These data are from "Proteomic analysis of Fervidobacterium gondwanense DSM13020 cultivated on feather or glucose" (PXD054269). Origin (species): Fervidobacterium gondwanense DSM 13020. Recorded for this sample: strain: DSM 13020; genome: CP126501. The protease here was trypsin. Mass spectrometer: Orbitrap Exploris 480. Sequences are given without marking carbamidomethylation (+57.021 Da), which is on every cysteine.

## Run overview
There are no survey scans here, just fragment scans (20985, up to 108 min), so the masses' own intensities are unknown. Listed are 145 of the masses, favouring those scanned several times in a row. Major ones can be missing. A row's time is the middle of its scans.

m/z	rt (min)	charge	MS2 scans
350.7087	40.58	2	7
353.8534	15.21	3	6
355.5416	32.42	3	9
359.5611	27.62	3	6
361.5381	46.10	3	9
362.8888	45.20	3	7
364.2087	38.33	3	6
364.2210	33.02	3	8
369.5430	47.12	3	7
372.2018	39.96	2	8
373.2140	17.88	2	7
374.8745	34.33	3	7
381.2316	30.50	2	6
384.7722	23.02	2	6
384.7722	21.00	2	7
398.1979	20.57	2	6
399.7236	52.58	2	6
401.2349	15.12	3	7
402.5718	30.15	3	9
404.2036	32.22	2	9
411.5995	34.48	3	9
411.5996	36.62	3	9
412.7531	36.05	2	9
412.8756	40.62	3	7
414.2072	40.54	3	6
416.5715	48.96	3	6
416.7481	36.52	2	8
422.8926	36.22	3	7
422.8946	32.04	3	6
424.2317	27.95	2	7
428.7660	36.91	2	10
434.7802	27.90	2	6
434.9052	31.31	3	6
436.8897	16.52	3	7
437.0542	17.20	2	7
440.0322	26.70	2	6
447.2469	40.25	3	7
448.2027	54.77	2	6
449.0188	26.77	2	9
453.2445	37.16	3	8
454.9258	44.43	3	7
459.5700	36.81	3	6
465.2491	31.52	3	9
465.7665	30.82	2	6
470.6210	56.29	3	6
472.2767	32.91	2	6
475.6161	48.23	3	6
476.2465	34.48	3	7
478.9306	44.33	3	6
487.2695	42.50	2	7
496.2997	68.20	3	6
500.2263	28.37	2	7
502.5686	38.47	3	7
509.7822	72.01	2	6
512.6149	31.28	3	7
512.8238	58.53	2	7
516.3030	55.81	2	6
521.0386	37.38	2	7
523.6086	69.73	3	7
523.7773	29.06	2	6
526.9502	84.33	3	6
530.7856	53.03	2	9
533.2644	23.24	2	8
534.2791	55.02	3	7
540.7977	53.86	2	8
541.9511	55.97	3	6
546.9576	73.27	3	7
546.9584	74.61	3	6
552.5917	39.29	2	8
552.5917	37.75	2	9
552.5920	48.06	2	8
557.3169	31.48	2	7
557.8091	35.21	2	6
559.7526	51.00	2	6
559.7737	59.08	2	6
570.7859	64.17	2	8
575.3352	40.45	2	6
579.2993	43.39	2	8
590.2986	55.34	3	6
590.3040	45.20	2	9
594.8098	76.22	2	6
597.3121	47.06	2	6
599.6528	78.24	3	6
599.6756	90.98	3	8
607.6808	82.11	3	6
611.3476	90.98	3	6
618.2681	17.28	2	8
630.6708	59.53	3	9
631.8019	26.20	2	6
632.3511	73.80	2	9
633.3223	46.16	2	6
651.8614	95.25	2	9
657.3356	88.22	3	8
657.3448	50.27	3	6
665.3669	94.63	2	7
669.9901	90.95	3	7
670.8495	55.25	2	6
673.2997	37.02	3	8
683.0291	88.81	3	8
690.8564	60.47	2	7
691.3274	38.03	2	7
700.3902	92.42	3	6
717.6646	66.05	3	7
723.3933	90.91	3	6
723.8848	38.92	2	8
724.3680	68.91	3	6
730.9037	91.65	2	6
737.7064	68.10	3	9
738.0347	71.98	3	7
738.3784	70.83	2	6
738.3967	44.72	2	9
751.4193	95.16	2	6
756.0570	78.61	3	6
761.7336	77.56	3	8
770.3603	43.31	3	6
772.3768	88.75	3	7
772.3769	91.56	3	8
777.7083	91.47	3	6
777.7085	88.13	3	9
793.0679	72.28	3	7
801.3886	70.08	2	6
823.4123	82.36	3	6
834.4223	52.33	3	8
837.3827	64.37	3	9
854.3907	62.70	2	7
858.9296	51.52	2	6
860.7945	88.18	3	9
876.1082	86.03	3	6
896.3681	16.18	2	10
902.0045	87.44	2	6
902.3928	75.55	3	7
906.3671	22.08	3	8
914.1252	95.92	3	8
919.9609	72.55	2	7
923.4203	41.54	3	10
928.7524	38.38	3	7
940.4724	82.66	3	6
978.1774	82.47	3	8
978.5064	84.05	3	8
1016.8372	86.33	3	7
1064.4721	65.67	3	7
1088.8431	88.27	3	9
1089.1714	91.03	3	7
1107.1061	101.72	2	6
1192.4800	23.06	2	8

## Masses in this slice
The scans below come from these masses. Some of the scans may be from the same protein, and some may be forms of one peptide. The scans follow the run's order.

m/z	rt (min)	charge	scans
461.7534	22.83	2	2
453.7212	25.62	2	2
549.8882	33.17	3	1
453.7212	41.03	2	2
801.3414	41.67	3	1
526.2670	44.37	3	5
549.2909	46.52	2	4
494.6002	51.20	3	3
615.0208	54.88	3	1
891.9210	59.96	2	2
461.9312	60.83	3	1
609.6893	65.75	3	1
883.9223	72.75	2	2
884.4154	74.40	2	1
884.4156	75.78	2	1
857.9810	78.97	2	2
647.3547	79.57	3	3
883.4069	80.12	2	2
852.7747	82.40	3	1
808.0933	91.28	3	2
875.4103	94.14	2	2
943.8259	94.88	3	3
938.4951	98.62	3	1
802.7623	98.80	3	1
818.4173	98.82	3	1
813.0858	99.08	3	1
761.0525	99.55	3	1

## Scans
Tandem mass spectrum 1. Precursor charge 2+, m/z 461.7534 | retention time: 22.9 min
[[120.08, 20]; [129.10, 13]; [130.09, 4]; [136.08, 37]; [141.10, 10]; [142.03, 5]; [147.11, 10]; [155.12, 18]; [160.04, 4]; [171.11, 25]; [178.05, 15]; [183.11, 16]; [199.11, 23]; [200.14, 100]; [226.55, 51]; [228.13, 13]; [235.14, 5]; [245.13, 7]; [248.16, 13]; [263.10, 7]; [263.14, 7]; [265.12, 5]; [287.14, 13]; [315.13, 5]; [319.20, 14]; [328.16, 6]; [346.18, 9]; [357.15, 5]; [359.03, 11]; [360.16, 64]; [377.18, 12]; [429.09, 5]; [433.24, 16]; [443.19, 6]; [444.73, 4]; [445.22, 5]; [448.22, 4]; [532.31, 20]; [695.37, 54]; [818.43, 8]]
Top candidate: NIYVNATK
Estimated confidence: near certain
Identified fragments:
y1: 147.11
y2: 248.16
y3: 319.20
y4: 433.24
y5: 532.31
y6: 695.37
b2: 228.13
y1-H2O: 129.10
y1-NH3: 130.09
a2: 200.14
internal YV-CO: 235.14
internal YV: 263.14
internal NAT: 287.14
internal YVN: 377.18
internal YVNA: 448.22
imm. Y: 136.08

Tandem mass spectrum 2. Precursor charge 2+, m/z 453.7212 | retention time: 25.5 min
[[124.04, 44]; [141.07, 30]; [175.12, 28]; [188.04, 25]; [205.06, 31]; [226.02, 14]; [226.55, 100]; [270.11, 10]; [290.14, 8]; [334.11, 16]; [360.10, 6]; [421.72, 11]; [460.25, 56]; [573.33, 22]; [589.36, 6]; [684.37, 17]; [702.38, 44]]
Top candidate: GM[+15.9949]EIGIDR
Estimated confidence: near certain
Identified fragments:
y1: 175.12
y2: 290.14
y4: 460.25
y5: 573.33
y6: 702.38
b2: 205.06
b3: 334.11
y6-H2O: 684.37
b2-CH4SO: 141.07
b3-CH4SO: 270.11
prec-CH4SO++: 421.72

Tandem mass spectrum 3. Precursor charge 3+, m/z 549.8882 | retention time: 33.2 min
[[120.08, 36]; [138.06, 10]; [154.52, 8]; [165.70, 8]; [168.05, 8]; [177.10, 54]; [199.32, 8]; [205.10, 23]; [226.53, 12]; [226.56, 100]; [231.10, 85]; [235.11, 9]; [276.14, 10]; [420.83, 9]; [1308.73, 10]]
Top candidate: GFAM[+15.9949]NDDAHHFSAPD
Estimated confidence: toss-up
Identified fragments:
y2: 231.10
b2: 205.10
b3: 276.14
a2: 177.10
internal FS: 235.11
imm. F: 120.08

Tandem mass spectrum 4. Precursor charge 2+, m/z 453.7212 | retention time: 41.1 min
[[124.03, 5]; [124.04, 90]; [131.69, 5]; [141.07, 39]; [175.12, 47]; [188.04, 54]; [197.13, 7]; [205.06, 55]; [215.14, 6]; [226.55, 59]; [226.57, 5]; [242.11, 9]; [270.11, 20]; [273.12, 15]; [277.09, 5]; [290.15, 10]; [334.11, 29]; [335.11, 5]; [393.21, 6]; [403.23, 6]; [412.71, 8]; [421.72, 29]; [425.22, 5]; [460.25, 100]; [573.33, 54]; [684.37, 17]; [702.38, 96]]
The same precursor as scan 2, but 16 min later. The peaks in common include that scan's b2, b3, y1, y2, y4, y5 and y6.
Top candidate: GM[+15.9949]EIGIDR
Estimated confidence: near certain
Identified fragments:
y1: 175.12
y2: 290.15
y3: 403.23
y4: 460.25
y5: 573.33
y6: 702.38
y7++: 425.22
b2: 205.06
b3: 334.11
y2-NH3: 273.12
y6-H2O: 684.37
y7-CH4SO++: 393.21
b2-CH4SO: 141.07
b3-CH4SO: 270.11
prec-CH4SO++: 421.72
internal M[+15.9949]E: 277.09

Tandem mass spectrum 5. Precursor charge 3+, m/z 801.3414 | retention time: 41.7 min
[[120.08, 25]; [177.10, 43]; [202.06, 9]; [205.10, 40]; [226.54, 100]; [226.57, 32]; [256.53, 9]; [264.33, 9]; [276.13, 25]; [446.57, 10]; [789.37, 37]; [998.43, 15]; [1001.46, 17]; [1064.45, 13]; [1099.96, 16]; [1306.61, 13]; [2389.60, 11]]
Top candidate: GFAMNDDAHHFSAPDPEANGSSK
Estimated confidence: very likely
Identified fragments:
y8: 789.37
y10: 1001.46
y13: 1306.61
y19++: 998.43
b2: 205.10
b3: 276.13
a2: 177.10
imm. F: 120.08

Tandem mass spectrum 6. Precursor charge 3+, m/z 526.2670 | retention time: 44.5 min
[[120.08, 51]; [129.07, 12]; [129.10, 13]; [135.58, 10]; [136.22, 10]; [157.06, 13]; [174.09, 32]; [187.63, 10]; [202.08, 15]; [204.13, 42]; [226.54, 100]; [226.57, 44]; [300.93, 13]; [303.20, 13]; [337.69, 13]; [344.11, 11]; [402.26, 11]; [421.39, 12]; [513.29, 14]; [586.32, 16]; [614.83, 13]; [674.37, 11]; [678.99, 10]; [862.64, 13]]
Top candidate: NSFGFGGHNASVVVGK
Estimated confidence: very likely
Identified fragments:
y2: 204.13
y3: 303.20
y12++: 586.32
y13++: 614.83
b2: 202.08
y1-H2O: 129.10
a2: 174.09
imm. F: 120.08

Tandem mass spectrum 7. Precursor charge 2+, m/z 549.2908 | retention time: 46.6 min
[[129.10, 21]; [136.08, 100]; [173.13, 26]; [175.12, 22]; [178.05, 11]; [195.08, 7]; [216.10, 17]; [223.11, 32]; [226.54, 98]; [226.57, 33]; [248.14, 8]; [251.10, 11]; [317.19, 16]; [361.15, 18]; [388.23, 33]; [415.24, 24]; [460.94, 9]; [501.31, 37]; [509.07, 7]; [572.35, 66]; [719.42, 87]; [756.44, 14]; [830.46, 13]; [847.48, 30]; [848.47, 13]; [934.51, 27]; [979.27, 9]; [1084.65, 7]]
Top candidate: YSQFALAAAR
Estimated confidence: near certain
Identified fragments:
y1: 175.12
y3: 317.19
y4: 388.23
y5: 501.31
y6: 572.35
y7: 719.42
y8: 847.48
y9: 934.51
b2: 251.10
y8-NH3: 830.46
b3-H2O: 361.15
a2: 223.11
internal SQ: 216.10
imm. Y: 136.08

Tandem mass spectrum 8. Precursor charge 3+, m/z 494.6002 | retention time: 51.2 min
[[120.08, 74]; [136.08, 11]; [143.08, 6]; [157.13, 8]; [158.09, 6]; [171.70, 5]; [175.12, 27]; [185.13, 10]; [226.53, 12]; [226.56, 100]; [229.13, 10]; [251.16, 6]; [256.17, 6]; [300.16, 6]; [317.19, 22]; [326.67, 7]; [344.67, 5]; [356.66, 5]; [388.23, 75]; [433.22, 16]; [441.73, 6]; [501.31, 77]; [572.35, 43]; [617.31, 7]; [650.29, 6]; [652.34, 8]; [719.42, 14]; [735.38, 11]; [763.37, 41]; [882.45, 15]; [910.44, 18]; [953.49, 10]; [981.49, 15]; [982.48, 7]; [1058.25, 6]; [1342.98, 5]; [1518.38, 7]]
Against scan 7, this peptide measures about 384.21 Da heavier. Recurring here: that scan's y1, y3, y4, y5, y6 and y7.
Top candidate: LDRYSQFALAAAR
Estimated confidence: near certain
Identified fragments:
y1: 175.12
y3: 317.19
y4: 388.23
y5: 501.31
y5++: 251.16
y6: 572.35
y7: 719.42
b6: 763.37
b7: 910.44
b8: 981.49
y1-NH3: 158.09
y2-NH3: 229.13
y3-NH3: 300.16
a6: 735.38
a7: 882.45
a8: 953.49
internal AA: 143.08
internal AL-CO: 157.13
internal AL: 185.13
internal ALA: 256.17
imm. F: 120.08
imm. Y: 136.08

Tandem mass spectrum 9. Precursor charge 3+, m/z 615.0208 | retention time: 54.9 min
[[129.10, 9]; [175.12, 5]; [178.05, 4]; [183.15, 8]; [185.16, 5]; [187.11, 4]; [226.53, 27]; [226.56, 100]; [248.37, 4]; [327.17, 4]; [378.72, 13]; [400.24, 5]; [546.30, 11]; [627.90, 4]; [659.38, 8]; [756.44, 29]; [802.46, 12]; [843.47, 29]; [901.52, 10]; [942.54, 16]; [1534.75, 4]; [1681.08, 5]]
Top candidate: KVVITGM[+15.9949]GVVSPLGNSIR
Estimated confidence: very likely
Identified fragments:
y1: 175.12
y5: 546.30
y6: 659.38
y7: 756.44
y7++: 378.72
y8: 843.47
y9: 942.54
b8: 802.46
b9: 901.52
internal VS: 187.11

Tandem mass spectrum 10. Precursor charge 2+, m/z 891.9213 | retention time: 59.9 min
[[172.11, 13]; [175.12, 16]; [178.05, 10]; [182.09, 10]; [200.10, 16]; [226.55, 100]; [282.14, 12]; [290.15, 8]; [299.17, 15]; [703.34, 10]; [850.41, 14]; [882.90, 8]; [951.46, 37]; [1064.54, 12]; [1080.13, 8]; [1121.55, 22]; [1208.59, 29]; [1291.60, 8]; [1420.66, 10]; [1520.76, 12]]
Top candidate: QAVEM[+15.9949]SGLTFNGIEDR
Estimated confidence: near certain
Identified fragments:
y1: 175.12
y2: 290.15
y6: 703.34
y7: 850.41
y8: 951.46
y9: 1064.54
y10: 1121.55
y11: 1208.59
b2: 200.10
b3: 299.17
b2-H2O: 182.09
b3-NH3: 282.14
a2: 172.11

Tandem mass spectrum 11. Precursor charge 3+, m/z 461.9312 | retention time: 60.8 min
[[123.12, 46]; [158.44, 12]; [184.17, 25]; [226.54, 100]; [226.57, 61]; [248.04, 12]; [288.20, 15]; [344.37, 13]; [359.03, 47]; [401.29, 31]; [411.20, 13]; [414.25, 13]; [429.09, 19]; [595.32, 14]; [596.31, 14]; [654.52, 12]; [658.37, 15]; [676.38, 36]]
Top candidate: SVHSIAIGSMLIR
Estimated confidence: very likely
Identified fragments:
y2: 288.20
y3: 401.29
y6: 676.38
b4: 411.20
b6: 595.32
y6-H2O: 658.37

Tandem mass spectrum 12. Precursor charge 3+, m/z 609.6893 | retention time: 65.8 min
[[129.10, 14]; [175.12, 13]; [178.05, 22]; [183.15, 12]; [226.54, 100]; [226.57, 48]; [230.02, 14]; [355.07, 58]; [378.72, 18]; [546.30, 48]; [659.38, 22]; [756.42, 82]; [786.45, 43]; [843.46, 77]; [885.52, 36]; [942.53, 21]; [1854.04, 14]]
Relative to scan 9, this peptide measures about 15.99 Da lighter. Recurring here: that scan's y1, y5, y6, y7, y7++, y8 and y9. Moved by the same mass: scan 9's b8 to 786.45, b9 to 885.52.
Top candidate: KVVITGMGVVSPLGNSIR
Estimated confidence: very likely
Identified fragments:
y1: 175.12
y5: 546.30
y6: 659.38
y7: 756.42
y7++: 378.72
y8: 843.46
y9: 942.53
b8: 786.45
b9: 885.52

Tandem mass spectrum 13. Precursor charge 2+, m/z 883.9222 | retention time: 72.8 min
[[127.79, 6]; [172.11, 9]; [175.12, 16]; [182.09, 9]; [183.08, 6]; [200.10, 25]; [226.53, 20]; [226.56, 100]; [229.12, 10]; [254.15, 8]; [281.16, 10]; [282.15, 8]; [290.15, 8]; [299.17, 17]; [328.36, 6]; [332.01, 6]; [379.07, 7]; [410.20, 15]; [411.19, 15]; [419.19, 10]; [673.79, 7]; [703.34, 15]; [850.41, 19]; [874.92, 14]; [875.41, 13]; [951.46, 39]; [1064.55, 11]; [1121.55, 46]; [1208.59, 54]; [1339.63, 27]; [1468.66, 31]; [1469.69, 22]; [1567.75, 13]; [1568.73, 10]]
Against scan 10, the neutral mass is about 16.00 Da lighter. Shared peaks include scan 10's y1, y2, y6, y7, y8, y9, y10 and y11.
Top candidate: QAVEMSGLTFNGIEDR
Estimated confidence: near certain
Identified fragments:
y1: 175.12
y2: 290.15
y3: 419.19
y6: 703.34
y7: 850.41
y8: 951.46
y9: 1064.55
y10: 1121.55
y11: 1208.59
y12: 1339.63
y13: 1468.66
y14: 1567.75
b2: 200.10
b3: 299.17
b2-H2O: 182.09
b2-NH3: 183.08
b3-H2O: 281.16
b3-NH3: 282.15
b4-H2O: 410.20
b4-NH3: 411.19
a2: 172.11
prec-H2O++: 874.92
prec-NH3++: 875.41
internal VE: 229.12

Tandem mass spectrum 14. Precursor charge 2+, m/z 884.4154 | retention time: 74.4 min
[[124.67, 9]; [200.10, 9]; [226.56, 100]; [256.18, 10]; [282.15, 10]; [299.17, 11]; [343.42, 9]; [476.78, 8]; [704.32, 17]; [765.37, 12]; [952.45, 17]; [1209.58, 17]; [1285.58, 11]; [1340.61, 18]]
Compared with scan 13, this peptide measures about 0.99 Da heavier. Recurring here: scan 13's b2 and b3. Shifted by that mass: that scan's y6 to 704.32, y8 to 952.45, y11 to 1209.58, y12 to 1340.61.
Top candidate: QAVEMSGLTFN[+0.9840]GIEDR
Estimated confidence: likely
Identified fragments:
y6: 704.32
y8: 952.45
y11: 1209.58
y12: 1340.61
b2: 200.10
b3: 299.17
b3-NH3: 282.15

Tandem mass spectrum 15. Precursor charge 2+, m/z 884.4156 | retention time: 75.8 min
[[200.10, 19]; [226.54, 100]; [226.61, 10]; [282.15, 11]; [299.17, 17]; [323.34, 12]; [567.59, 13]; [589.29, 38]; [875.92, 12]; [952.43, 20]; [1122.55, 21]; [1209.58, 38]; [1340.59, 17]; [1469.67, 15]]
Against scan 13, this peptide measures about 0.99 Da heavier. The peaks in common include scan 13's b2 and b3. Moved by the same mass: scan 13's y8 to 952.43, y10 to 1122.55, y11 to 1209.58, y13 to 1469.67.
Top candidate: QAVEMSGLTFN[+0.9840]GIEDR
Estimated confidence: very likely
Identified fragments:
y5: 589.29
y8: 952.43
y10: 1122.55
y11: 1209.58
y13: 1469.67
b2: 200.10
b3: 299.17
b3-NH3: 282.15

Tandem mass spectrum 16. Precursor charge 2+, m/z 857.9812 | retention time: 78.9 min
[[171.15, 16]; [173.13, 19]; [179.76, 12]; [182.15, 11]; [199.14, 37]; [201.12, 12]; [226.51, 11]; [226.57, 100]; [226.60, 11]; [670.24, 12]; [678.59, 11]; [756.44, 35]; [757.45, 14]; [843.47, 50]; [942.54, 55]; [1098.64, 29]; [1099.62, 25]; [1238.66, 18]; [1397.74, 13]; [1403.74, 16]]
Against scan 9, the neutral mass is about 128.09 Da lighter. Shared peaks include that scan's y7, y8 and y9.
Top candidate: VVITGM[+15.9949]GVVSPLGNSIR
Estimated confidence: very likely
Identified fragments:
y7: 756.44
y8: 843.47
y9: 942.54
y11: 1098.64
y14: 1403.74
b2: 199.14
a2: 171.15
internal SI-CO: 173.13
internal SI: 201.12

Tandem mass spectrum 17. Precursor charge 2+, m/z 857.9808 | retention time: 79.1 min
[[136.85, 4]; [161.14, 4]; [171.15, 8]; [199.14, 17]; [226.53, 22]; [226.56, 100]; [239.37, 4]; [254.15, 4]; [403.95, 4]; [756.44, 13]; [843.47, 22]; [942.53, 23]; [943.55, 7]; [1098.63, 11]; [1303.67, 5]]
The same precursor as scan 16 and at about the same time. The peaks in common include scan 16's b2, y7, y8, y9 and y11.
Top candidate: VVITGM[+15.9949]GVVSPLGNSIR
Estimated confidence: very likely
Identified fragments:
y7: 756.44
y8: 843.47
y9: 942.53
y11: 1098.63
b2: 199.14
a2: 171.15

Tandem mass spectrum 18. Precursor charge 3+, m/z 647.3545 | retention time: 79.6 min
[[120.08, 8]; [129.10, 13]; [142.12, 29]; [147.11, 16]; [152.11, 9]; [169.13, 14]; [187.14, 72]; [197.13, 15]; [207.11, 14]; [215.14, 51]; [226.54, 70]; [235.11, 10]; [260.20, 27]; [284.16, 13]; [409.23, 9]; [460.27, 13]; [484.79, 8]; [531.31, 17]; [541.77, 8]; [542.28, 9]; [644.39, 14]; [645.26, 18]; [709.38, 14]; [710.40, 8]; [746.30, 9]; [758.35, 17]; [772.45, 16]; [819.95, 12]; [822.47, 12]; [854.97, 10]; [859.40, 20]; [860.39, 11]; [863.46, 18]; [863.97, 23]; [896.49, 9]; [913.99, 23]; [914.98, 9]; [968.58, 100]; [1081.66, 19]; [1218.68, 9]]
Top candidate: ITSFDASHLPVQIAAEIK
Estimated confidence: near certain
Identified fragments:
y1: 147.11
y2: 260.20
y4: 460.27
y5: 531.31
y6: 644.39
y7: 772.45
y9: 968.58
y9++: 484.79
y10: 1081.66
y15++: 819.95
y16++: 863.46
y17++: 913.99
b2: 215.14
b8: 859.40
y1-H2O: 129.10
b2-H2O: 197.13
b3-H2O: 284.16
a2: 187.14
internal SF-CO: 207.11
internal SF: 235.11
imm. F: 120.08
y16++ M+1: 863.97

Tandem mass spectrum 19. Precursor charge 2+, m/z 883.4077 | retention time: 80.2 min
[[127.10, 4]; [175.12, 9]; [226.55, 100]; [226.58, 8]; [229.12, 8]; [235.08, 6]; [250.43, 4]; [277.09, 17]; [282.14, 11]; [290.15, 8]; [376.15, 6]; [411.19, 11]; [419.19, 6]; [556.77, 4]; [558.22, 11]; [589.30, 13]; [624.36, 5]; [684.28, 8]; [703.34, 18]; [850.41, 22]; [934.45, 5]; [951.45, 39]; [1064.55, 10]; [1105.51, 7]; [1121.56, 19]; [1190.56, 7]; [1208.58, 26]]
Against scan 10, this peptide measures about 17.03 Da lighter. Recurring here: that scan's y1, y2, y6, y7, y8, y9, y10 and y11. Shifted by that mass: scan 10's b3 to 282.14.
Top candidate: [-17.0265]-QAVEM[+15.9949]SGLTFNGIEDR
Estimated confidence: near certain
Identified fragments:
y1: 175.12
y2: 290.15
y3: 419.19
y5: 589.30
y6: 703.34
y7: 850.41
y8: 951.45
y9: 1064.55
y10: 1121.56
y11: 1208.58
b3: 282.14
b4: 411.19
b5: 558.22
y11-H2O: 1190.56
b7-H2O: 684.28
internal VE: 229.12
internal M[+15.9949]S: 235.08
internal EM[+15.9949]: 277.09

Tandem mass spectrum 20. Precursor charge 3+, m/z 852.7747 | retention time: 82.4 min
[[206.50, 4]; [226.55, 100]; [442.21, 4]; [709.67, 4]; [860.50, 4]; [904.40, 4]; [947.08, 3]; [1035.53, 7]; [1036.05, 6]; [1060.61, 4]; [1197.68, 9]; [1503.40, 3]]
Top candidate: GPNFAPVSACATSVHSIAIGSMLIR
Estimated confidence: toss-up
Identified fragments:
y8: 860.50
y10: 1060.61
y11: 1197.68
y20++: 1035.53

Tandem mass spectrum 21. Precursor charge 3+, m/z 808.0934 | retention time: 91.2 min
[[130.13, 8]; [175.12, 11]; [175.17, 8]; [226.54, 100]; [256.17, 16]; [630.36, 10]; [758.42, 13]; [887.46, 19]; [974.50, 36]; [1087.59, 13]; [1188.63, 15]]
Top candidate: VGVLISSGM[+15.9949]GGFLTLSEQNEVLR
Estimated confidence: very likely
Identified fragments:
y1: 175.12
y5: 630.36
y6: 758.42
y7: 887.46
y9: 1087.59
y10: 1188.63
b3: 256.17
b11: 974.50

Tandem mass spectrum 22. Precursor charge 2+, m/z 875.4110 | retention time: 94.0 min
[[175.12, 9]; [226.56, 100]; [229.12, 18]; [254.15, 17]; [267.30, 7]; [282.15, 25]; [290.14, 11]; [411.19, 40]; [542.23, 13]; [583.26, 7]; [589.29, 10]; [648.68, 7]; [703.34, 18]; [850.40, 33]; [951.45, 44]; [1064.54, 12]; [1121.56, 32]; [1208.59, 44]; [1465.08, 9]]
Compared with scan 19, this peptide measures about 15.99 Da lighter. Shared peaks include scan 19's y2, y5, y6, y7, y8, y9, y10 and y11. Shifted by that mass: scan 19's b5 to 542.23.
Top candidate: [-17.0265]-QAVEMSGLTFNGIEDR
Estimated confidence: near certain
Identified fragments:
y1: 175.12
y2: 290.14
y5: 589.29
y6: 703.34
y7: 850.40
y8: 951.45
y9: 1064.54
y10: 1121.56
y11: 1208.59
b3: 282.15
b4: 411.19
b5: 542.23
a3: 254.15
internal VE: 229.12

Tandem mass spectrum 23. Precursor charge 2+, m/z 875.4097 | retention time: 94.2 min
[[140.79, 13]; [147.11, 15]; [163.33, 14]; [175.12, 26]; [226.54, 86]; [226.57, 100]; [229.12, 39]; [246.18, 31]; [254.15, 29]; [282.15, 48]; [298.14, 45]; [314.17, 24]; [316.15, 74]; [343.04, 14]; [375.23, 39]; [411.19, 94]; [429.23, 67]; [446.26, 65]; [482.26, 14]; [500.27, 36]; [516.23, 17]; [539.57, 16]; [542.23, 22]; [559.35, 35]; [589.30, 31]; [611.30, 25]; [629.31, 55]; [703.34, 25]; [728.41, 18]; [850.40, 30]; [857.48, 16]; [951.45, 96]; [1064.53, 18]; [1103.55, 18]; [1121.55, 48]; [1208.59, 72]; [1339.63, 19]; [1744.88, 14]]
The same precursor as scan 22 and at about the same time. Shared peaks include scan 22's y1, y5, y6, y7, y8, y9, y10 and y11.
Top candidate: [-17.0265]-QAVEMSGLTFNGIEDR
Estimated confidence: near certain
Identified fragments:
y1: 175.12
y5: 589.30
y6: 703.34
y7: 850.40
y8: 951.45
y9: 1064.53
y10: 1121.55
y11: 1208.59
y12: 1339.63
b3: 282.15
b4: 411.19
b5: 542.23
y10-H2O: 1103.55
a3: 254.15

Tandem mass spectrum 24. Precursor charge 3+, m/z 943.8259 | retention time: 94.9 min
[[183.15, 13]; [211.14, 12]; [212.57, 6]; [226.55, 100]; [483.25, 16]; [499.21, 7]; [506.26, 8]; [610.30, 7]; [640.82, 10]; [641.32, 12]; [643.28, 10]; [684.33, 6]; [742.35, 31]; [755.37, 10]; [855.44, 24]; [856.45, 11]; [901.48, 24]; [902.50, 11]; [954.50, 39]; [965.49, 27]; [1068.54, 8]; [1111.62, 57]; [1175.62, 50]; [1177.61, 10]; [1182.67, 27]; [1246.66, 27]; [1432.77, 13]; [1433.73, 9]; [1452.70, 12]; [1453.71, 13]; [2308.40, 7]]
Top candidate: HGYADVVLVGGTEATIAPLPIAGFASM[+15.9949]R
Estimated confidence: very likely
Identified fragments:
y9: 965.49
y9++: 483.25
y11: 1175.62
y12: 1246.66
b6: 643.28
b7: 742.35
b8: 855.44
b9: 954.50
b10++: 506.26
b11: 1068.54
y9-CH4SO: 901.48
y12-CH4SO: 1182.67
b13-H2O++: 640.82
b15-H2O: 1452.70
internal PL-CO: 183.15
internal PL: 211.14
b13-H2O++ M+1: 641.32
b15-H2O M+1: 1453.71

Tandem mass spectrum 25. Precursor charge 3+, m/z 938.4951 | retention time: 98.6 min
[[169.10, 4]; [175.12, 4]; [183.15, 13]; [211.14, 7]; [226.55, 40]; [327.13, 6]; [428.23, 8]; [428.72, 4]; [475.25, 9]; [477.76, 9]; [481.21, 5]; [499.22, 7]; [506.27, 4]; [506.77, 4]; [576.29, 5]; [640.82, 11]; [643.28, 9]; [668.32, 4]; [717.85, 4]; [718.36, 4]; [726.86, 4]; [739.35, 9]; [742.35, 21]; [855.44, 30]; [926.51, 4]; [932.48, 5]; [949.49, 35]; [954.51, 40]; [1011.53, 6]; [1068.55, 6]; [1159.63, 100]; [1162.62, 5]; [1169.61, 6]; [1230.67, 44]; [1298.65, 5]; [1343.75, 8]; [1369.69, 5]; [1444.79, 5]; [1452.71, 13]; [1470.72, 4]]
Relative to scan 24, this peptide measures about 15.99 Da lighter. Shared peaks include that scan's b6, b7, b8, b9, b10++ and b11. Shifted by that mass, divided by the ion's charge: scan 24's y9 to 949.49, y9++ to 475.25, y11 to 1159.63, y12 to 1230.67.
Top candidate: HGYADVVLVGGTEATIAPLPIAGFASMR
Estimated confidence: near certain
Identified fragments:
y1: 175.12
y6: 668.32
y7: 739.35
y9: 949.49
y9++: 475.25
y11: 1159.63
y12: 1230.67
y13: 1343.75
y14: 1444.79
b6: 643.28
b7: 742.35
b8: 855.44
b8++: 428.23
b9: 954.51
b9++: 477.76
b10: 1011.53
b10++: 506.27
b11: 1068.55
b13: 1298.65
b14: 1369.69
b15: 1470.72
b12-H2O++: 576.29
b13-H2O++: 640.82
b15-H2O: 1452.71
b15-H2O++: 726.86
a9: 926.51
prec-H2O+++: 932.48
internal AP: 169.10
internal PL-CO: 183.15
internal PL: 211.14
b10++ M+1: 506.77

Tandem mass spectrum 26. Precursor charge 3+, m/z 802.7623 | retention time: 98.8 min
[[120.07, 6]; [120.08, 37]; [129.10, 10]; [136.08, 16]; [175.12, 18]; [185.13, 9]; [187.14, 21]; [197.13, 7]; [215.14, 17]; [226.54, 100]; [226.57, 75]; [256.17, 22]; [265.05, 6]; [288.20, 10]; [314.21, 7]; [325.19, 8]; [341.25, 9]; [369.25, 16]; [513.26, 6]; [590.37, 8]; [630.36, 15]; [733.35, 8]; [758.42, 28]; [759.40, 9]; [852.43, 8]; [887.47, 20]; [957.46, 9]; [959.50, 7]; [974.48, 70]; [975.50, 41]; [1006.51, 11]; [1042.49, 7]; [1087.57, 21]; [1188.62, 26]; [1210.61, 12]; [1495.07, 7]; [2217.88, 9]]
Compared with scan 21, this peptide measures about 15.99 Da lighter. Shared peaks include scan 21's b3, y1, y5, y6, y7, y9 and y10.
Top candidate: VGVLISSGMGGFLTLSEQNEVLR
Estimated confidence: very likely
Identified fragments:
y1: 175.12
y2: 288.20
y5: 630.36
y6: 758.42
y7: 887.47
y8: 974.48
y9: 1087.57
y10: 1188.62
b3: 256.17
b4: 369.25
y8-NH3: 957.46
a2: 129.10
a4: 341.25
internal LT-CO: 187.14
internal LT-H2O: 197.13
internal LT: 215.14
internal LIS: 314.21
imm. F: 120.08

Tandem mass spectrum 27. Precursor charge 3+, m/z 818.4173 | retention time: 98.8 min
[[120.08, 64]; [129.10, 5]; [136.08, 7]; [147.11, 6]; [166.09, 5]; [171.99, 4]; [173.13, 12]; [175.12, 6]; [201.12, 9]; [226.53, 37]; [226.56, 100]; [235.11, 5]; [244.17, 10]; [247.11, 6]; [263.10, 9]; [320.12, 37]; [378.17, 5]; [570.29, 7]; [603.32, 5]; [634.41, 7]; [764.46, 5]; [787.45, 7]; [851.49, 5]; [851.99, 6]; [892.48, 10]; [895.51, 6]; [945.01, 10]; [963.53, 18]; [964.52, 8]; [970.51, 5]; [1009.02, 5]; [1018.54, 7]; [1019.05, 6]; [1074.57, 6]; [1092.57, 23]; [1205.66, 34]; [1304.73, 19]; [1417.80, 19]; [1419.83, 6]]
Top candidate: DGFVM[+15.9949]GEGAGVLVLEAEEFAIKR
Estimated confidence: near certain
Identified fragments:
y1: 175.12
y5: 634.41
y7: 892.48
y8: 963.53
y9: 1092.57
y10: 1205.66
y11: 1304.73
y12: 1417.80
y14++: 787.45
y16++: 851.49
b3: 320.12
y9-H2O: 1074.57
y19-H2O++: 1009.02
internal VM[+15.9949]: 247.11
imm. F: 120.08
y16++ M+1: 851.99

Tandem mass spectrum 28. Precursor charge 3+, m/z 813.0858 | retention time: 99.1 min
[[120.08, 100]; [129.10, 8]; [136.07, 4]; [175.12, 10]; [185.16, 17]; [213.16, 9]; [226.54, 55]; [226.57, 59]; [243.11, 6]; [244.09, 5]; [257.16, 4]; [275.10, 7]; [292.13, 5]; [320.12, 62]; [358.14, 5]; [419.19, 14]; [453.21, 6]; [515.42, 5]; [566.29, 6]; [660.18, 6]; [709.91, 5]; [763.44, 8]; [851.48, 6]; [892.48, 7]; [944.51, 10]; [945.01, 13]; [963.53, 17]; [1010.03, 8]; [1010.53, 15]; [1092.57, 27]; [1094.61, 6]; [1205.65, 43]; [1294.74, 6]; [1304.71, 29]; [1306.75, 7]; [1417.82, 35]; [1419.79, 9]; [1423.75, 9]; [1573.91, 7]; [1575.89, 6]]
Against scan 27, the neutral mass is about 15.99 Da lighter. The peaks in common include scan 27's y1, y7, y8, y9, y10, y11, y12 and y16++.
Top candidate: DGFVMGEGAGVLVLEAEEFAIKR
Estimated confidence: near certain
Identified fragments:
y1: 175.12
y6: 763.44
y7: 892.48
y8: 963.53
y9: 1092.57
y10: 1205.65
y11: 1304.71
y12: 1417.82
y14: 1573.91
y16++: 851.48
y18++: 944.51
y19++: 1010.03
b3: 320.12
b4: 419.19
a3: 292.13
internal VL-CO: 185.16
internal VL: 213.16
internal GEG: 244.09
imm. F: 120.08
y18++ M+1: 945.01
y19++ M+1: 1010.53

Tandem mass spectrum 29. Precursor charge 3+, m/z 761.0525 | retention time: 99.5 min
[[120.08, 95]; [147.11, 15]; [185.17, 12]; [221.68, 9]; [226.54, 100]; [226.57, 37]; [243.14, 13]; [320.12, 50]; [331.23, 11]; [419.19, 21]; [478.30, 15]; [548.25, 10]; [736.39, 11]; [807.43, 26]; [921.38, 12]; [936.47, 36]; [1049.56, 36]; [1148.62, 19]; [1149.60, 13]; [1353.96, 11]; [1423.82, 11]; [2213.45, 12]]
Compared with scan 28, this peptide measures about 156.10 Da lighter. The peaks in common include that scan's b3 and b4. Shifted by that mass: scan 28's y7 to 736.39 (y6 here), y8 to 807.43 (y7 here), y9 to 936.47 (y8 here), y10 to 1049.56 (y9 here), y11 to 1148.62 (y10 here).
Top candidate: DGFVMGEGAGVLVLEAEEFAIK
Estimated confidence: near certain
Identified fragments:
y1: 147.11
y3: 331.23
y4: 478.30
y6: 736.39
y7: 807.43
y8: 936.47
y9: 1049.56
y10: 1148.62
b3: 320.12
b4: 419.19
b10: 921.38
internal LE: 243.14
imm. F: 120.08

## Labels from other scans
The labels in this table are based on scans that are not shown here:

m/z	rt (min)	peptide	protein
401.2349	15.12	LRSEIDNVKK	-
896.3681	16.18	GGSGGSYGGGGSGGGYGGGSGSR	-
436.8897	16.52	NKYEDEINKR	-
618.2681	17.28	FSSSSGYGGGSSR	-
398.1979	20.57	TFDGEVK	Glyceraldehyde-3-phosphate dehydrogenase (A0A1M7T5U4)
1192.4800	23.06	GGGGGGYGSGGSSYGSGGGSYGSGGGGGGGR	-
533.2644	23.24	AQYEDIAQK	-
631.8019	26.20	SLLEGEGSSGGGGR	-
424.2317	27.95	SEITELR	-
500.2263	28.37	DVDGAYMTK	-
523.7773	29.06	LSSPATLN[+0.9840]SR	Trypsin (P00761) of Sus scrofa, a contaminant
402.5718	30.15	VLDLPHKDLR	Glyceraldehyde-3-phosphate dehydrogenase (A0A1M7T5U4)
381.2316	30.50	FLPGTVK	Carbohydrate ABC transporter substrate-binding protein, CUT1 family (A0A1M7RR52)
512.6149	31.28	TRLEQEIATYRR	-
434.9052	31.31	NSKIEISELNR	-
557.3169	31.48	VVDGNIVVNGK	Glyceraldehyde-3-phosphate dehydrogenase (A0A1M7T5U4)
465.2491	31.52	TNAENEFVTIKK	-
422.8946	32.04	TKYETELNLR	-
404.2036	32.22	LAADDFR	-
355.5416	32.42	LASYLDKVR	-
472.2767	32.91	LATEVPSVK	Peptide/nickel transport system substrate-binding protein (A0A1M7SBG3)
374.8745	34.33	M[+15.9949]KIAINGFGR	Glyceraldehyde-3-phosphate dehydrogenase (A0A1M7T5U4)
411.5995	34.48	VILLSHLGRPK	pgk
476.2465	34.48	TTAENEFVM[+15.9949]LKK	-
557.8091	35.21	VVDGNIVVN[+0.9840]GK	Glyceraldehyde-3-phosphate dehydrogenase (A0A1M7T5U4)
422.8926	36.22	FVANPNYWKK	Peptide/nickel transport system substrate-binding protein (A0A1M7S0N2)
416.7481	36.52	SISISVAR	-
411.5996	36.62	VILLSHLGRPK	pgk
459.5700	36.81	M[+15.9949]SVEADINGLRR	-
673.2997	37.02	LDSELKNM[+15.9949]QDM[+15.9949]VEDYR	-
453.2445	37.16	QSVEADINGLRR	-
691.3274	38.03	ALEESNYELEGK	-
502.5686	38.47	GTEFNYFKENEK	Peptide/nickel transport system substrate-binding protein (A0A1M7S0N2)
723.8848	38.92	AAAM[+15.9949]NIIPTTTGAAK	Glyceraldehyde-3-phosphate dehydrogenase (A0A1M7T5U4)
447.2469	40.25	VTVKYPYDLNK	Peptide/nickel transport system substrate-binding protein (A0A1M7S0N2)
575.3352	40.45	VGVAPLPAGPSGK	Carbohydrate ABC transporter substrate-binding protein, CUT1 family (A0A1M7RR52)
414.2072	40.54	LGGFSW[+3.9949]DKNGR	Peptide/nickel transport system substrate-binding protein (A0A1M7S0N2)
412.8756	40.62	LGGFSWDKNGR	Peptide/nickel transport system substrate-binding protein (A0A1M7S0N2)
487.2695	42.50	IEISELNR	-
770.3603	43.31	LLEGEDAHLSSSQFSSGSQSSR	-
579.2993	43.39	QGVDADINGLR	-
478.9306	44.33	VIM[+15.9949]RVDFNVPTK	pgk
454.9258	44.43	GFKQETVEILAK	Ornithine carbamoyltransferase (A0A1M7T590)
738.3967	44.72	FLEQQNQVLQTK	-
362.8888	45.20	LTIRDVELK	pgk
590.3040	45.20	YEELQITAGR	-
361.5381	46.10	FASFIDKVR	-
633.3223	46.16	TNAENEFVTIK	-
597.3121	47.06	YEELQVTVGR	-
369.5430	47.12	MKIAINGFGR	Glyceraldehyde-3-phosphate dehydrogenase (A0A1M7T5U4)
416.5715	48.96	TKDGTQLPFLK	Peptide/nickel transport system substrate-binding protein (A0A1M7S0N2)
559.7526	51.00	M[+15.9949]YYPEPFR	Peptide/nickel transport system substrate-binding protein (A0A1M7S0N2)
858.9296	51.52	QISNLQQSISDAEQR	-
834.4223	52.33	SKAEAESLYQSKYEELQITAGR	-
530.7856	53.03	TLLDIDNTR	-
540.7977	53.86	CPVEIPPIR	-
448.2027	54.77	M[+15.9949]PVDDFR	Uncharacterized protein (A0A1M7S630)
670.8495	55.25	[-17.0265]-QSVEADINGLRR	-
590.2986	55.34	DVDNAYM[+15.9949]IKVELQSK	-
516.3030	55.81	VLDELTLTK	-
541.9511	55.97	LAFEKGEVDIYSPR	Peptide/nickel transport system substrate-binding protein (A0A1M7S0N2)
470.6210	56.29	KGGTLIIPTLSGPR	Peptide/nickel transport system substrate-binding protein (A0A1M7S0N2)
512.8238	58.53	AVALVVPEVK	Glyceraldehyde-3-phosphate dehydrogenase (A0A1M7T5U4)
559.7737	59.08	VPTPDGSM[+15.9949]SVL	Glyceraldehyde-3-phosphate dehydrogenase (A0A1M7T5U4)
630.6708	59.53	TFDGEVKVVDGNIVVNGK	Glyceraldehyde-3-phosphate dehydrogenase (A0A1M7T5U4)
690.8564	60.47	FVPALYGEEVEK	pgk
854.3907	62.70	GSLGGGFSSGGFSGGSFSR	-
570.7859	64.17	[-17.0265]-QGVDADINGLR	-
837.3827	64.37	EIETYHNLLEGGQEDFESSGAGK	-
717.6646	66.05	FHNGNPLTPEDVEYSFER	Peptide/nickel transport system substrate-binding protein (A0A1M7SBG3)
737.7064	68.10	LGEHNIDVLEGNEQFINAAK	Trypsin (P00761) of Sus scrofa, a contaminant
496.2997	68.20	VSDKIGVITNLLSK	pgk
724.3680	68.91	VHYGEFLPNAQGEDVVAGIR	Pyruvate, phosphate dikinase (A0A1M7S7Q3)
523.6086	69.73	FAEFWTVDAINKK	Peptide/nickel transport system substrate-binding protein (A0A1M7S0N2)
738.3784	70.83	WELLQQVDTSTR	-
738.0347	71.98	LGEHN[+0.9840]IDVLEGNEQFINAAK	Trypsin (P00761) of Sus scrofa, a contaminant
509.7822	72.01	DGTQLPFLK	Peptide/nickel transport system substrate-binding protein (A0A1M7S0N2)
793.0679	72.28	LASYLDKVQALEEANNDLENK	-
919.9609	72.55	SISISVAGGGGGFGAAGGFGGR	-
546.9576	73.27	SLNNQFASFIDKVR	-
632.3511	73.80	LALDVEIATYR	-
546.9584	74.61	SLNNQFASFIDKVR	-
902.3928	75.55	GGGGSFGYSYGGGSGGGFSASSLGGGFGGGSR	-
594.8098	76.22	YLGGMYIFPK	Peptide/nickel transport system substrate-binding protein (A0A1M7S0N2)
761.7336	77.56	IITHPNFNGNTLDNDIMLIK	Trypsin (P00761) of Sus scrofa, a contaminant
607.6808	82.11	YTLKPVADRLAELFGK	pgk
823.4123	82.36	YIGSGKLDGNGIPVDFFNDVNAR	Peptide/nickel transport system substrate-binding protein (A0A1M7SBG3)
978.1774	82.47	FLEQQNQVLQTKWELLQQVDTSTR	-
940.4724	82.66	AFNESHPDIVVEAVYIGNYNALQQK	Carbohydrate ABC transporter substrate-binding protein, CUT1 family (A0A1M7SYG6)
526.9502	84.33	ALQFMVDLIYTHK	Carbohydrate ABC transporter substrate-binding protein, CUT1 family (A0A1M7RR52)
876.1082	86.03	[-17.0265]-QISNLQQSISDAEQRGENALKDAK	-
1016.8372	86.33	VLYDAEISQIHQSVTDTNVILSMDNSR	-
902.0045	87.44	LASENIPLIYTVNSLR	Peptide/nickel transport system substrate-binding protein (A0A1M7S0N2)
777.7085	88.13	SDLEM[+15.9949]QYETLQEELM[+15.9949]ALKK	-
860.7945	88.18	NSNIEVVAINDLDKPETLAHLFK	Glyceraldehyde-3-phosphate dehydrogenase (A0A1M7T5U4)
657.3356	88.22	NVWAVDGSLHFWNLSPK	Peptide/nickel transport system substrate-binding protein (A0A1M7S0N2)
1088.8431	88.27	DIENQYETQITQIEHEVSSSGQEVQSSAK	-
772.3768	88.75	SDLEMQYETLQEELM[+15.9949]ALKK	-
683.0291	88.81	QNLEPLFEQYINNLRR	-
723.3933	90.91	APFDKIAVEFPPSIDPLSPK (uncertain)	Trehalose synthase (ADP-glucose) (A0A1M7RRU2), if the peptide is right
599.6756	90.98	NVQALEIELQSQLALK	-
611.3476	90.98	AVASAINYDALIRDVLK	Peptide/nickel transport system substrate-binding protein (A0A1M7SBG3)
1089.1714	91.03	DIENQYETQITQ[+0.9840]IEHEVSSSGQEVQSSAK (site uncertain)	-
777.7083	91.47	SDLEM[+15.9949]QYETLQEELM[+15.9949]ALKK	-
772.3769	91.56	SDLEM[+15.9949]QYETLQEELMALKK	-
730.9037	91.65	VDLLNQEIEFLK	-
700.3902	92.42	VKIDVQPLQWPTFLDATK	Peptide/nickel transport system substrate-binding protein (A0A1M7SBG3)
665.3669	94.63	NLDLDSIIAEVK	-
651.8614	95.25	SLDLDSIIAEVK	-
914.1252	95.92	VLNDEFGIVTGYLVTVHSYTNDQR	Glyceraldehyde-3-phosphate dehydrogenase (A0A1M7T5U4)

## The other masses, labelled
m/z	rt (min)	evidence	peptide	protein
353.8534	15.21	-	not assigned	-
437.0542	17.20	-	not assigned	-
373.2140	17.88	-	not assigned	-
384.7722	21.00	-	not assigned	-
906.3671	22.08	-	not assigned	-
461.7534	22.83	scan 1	NIYVNATK	3-oxoacyl-[acyl-carrier-protein] synthase 2 (A0A1M7S6Z7)
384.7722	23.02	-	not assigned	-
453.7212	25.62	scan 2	GM[+15.9949]EIGIDR	3-oxoacyl-[acyl-carrier-protein] synthase 2 (A0A1M7S6Z7)
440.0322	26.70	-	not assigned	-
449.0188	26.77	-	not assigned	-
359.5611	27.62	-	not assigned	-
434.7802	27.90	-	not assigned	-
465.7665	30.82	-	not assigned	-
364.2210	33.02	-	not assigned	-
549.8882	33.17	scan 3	GFAM[+15.9949]NDDAHHFSAPD (uncertain)	3-oxoacyl-[acyl-carrier-protein] synthase 2 (A0A1M7S6Z7), if the peptide is right
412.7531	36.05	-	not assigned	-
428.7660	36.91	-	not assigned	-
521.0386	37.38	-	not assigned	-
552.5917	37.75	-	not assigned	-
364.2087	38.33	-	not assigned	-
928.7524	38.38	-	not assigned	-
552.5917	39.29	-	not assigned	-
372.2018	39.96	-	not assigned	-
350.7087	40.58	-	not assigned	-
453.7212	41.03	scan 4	GM[+15.9949]EIGIDR	3-oxoacyl-[acyl-carrier-protein] synthase 2 (A0A1M7S6Z7)
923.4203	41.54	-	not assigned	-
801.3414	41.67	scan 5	GFAMNDDAHHFSAPDPEANGSSK	3-oxoacyl-[acyl-carrier-protein] synthase 2 (A0A1M7S6Z7)
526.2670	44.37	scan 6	NSFGFGGHNASVVVGK	3-oxoacyl-[acyl-carrier-protein] synthase 2 (A0A1M7S6Z7)
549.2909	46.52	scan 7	YSQFALAAAR	3-oxoacyl-[acyl-carrier-protein] synthase 2 (A0A1M7S6Z7)
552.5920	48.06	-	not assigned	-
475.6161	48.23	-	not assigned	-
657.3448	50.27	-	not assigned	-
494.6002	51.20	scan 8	LDRYSQFALAAAR	3-oxoacyl-[acyl-carrier-protein] synthase 2 (A0A1M7S6Z7)
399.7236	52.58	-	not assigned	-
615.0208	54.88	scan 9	KVVITGM[+15.9949]GVVSPLGNSIR	3-oxoacyl-[acyl-carrier-protein] synthase 2 (A0A1M7S6Z7)
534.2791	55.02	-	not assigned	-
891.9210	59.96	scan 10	QAVEM[+15.9949]SGLTFNGIEDR	3-oxoacyl-[acyl-carrier-protein] synthase 2 (A0A1M7S6Z7)
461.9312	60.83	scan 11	SVHSIAIGSMLIR	3-oxoacyl-[acyl-carrier-protein] synthase 2 (A0A1M7S6Z7)
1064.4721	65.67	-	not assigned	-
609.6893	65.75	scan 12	KVVITGMGVVSPLGNSIR	3-oxoacyl-[acyl-carrier-protein] synthase 2 (A0A1M7S6Z7)
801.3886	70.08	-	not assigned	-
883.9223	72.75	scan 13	QAVEMSGLTFNGIEDR	3-oxoacyl-[acyl-carrier-protein] synthase 2 (A0A1M7S6Z7)
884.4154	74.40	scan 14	QAVEMSGLTFN[+0.9840]GIEDR (uncertain)	3-oxoacyl-[acyl-carrier-protein] synthase 2 (A0A1M7S6Z7), if the peptide is right
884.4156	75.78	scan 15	QAVEMSGLTFN[+0.9840]GIEDR	3-oxoacyl-[acyl-carrier-protein] synthase 2 (A0A1M7S6Z7)
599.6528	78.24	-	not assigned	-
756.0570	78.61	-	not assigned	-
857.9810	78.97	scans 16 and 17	VVITGM[+15.9949]GVVSPLGNSIR	3-oxoacyl-[acyl-carrier-protein] synthase 2 (A0A1M7S6Z7)
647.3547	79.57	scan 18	ITSFDASHLPVQIAAEIK	3-oxoacyl-[acyl-carrier-protein] synthase 2 (A0A1M7S6Z7)
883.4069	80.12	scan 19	[-17.0265]-QAVEM[+15.9949]SGLTFNGIEDR	3-oxoacyl-[acyl-carrier-protein] synthase 2 (A0A1M7S6Z7)
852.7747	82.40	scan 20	GPNFAPVSACATSVHSIAIGSMLIR (uncertain)	3-oxoacyl-[acyl-carrier-protein] synthase 2 (A0A1M7S6Z7), if the peptide is right
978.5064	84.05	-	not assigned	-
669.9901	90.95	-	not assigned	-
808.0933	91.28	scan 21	VGVLISSGM[+15.9949]GGFLTLSEQNEVLR	3-oxoacyl-[acyl-carrier-protein] synthase 2 (A0A1M7S6Z7)
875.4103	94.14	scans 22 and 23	[-17.0265]-QAVEMSGLTFNGIEDR	3-oxoacyl-[acyl-carrier-protein] synthase 2 (A0A1M7S6Z7)
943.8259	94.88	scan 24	HGYADVVLVGGTEATIAPLPIAGFASM[+15.9949]R	3-oxoacyl-[acyl-carrier-protein] synthase 2 (A0A1M7S6Z7)
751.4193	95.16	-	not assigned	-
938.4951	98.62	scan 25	HGYADVVLVGGTEATIAPLPIAGFASMR	3-oxoacyl-[acyl-carrier-protein] synthase 2 (A0A1M7S6Z7)
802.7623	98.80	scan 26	VGVLISSGMGGFLTLSEQNEVLR	3-oxoacyl-[acyl-carrier-protein] synthase 2 (A0A1M7S6Z7)
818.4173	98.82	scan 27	DGFVM[+15.9949]GEGAGVLVLEAEEFAIKR	3-oxoacyl-[acyl-carrier-protein] synthase 2 (A0A1M7S6Z7)
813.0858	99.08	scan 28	DGFVMGEGAGVLVLEAEEFAIKR	3-oxoacyl-[acyl-carrier-protein] synthase 2 (A0A1M7S6Z7)
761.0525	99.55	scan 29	DGFVMGEGAGVLVLEAEEFAIK	3-oxoacyl-[acyl-carrier-protein] synthase 2 (A0A1M7S6Z7)
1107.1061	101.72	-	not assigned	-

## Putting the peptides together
- Scans 1, 2, 4, 5, 6, 7, 8, 9, 10, 11, 12, 13, 15, 16, 17, 18, 19, 21, 22, 23, 24, 25, 26, 27, 28 and 29: 15 peptides of 3-oxoacyl-[acyl-carrier-protein] synthase 2 (SAMN02745226_00606, A0A1M7S6Z7). These scans cover residues 3-20, 28-53, 69-120, 164-204, 225-247, 257-279, 326-333 and 392-407 of its 409 residues. Scans 3, 14 and 20 may belong here too.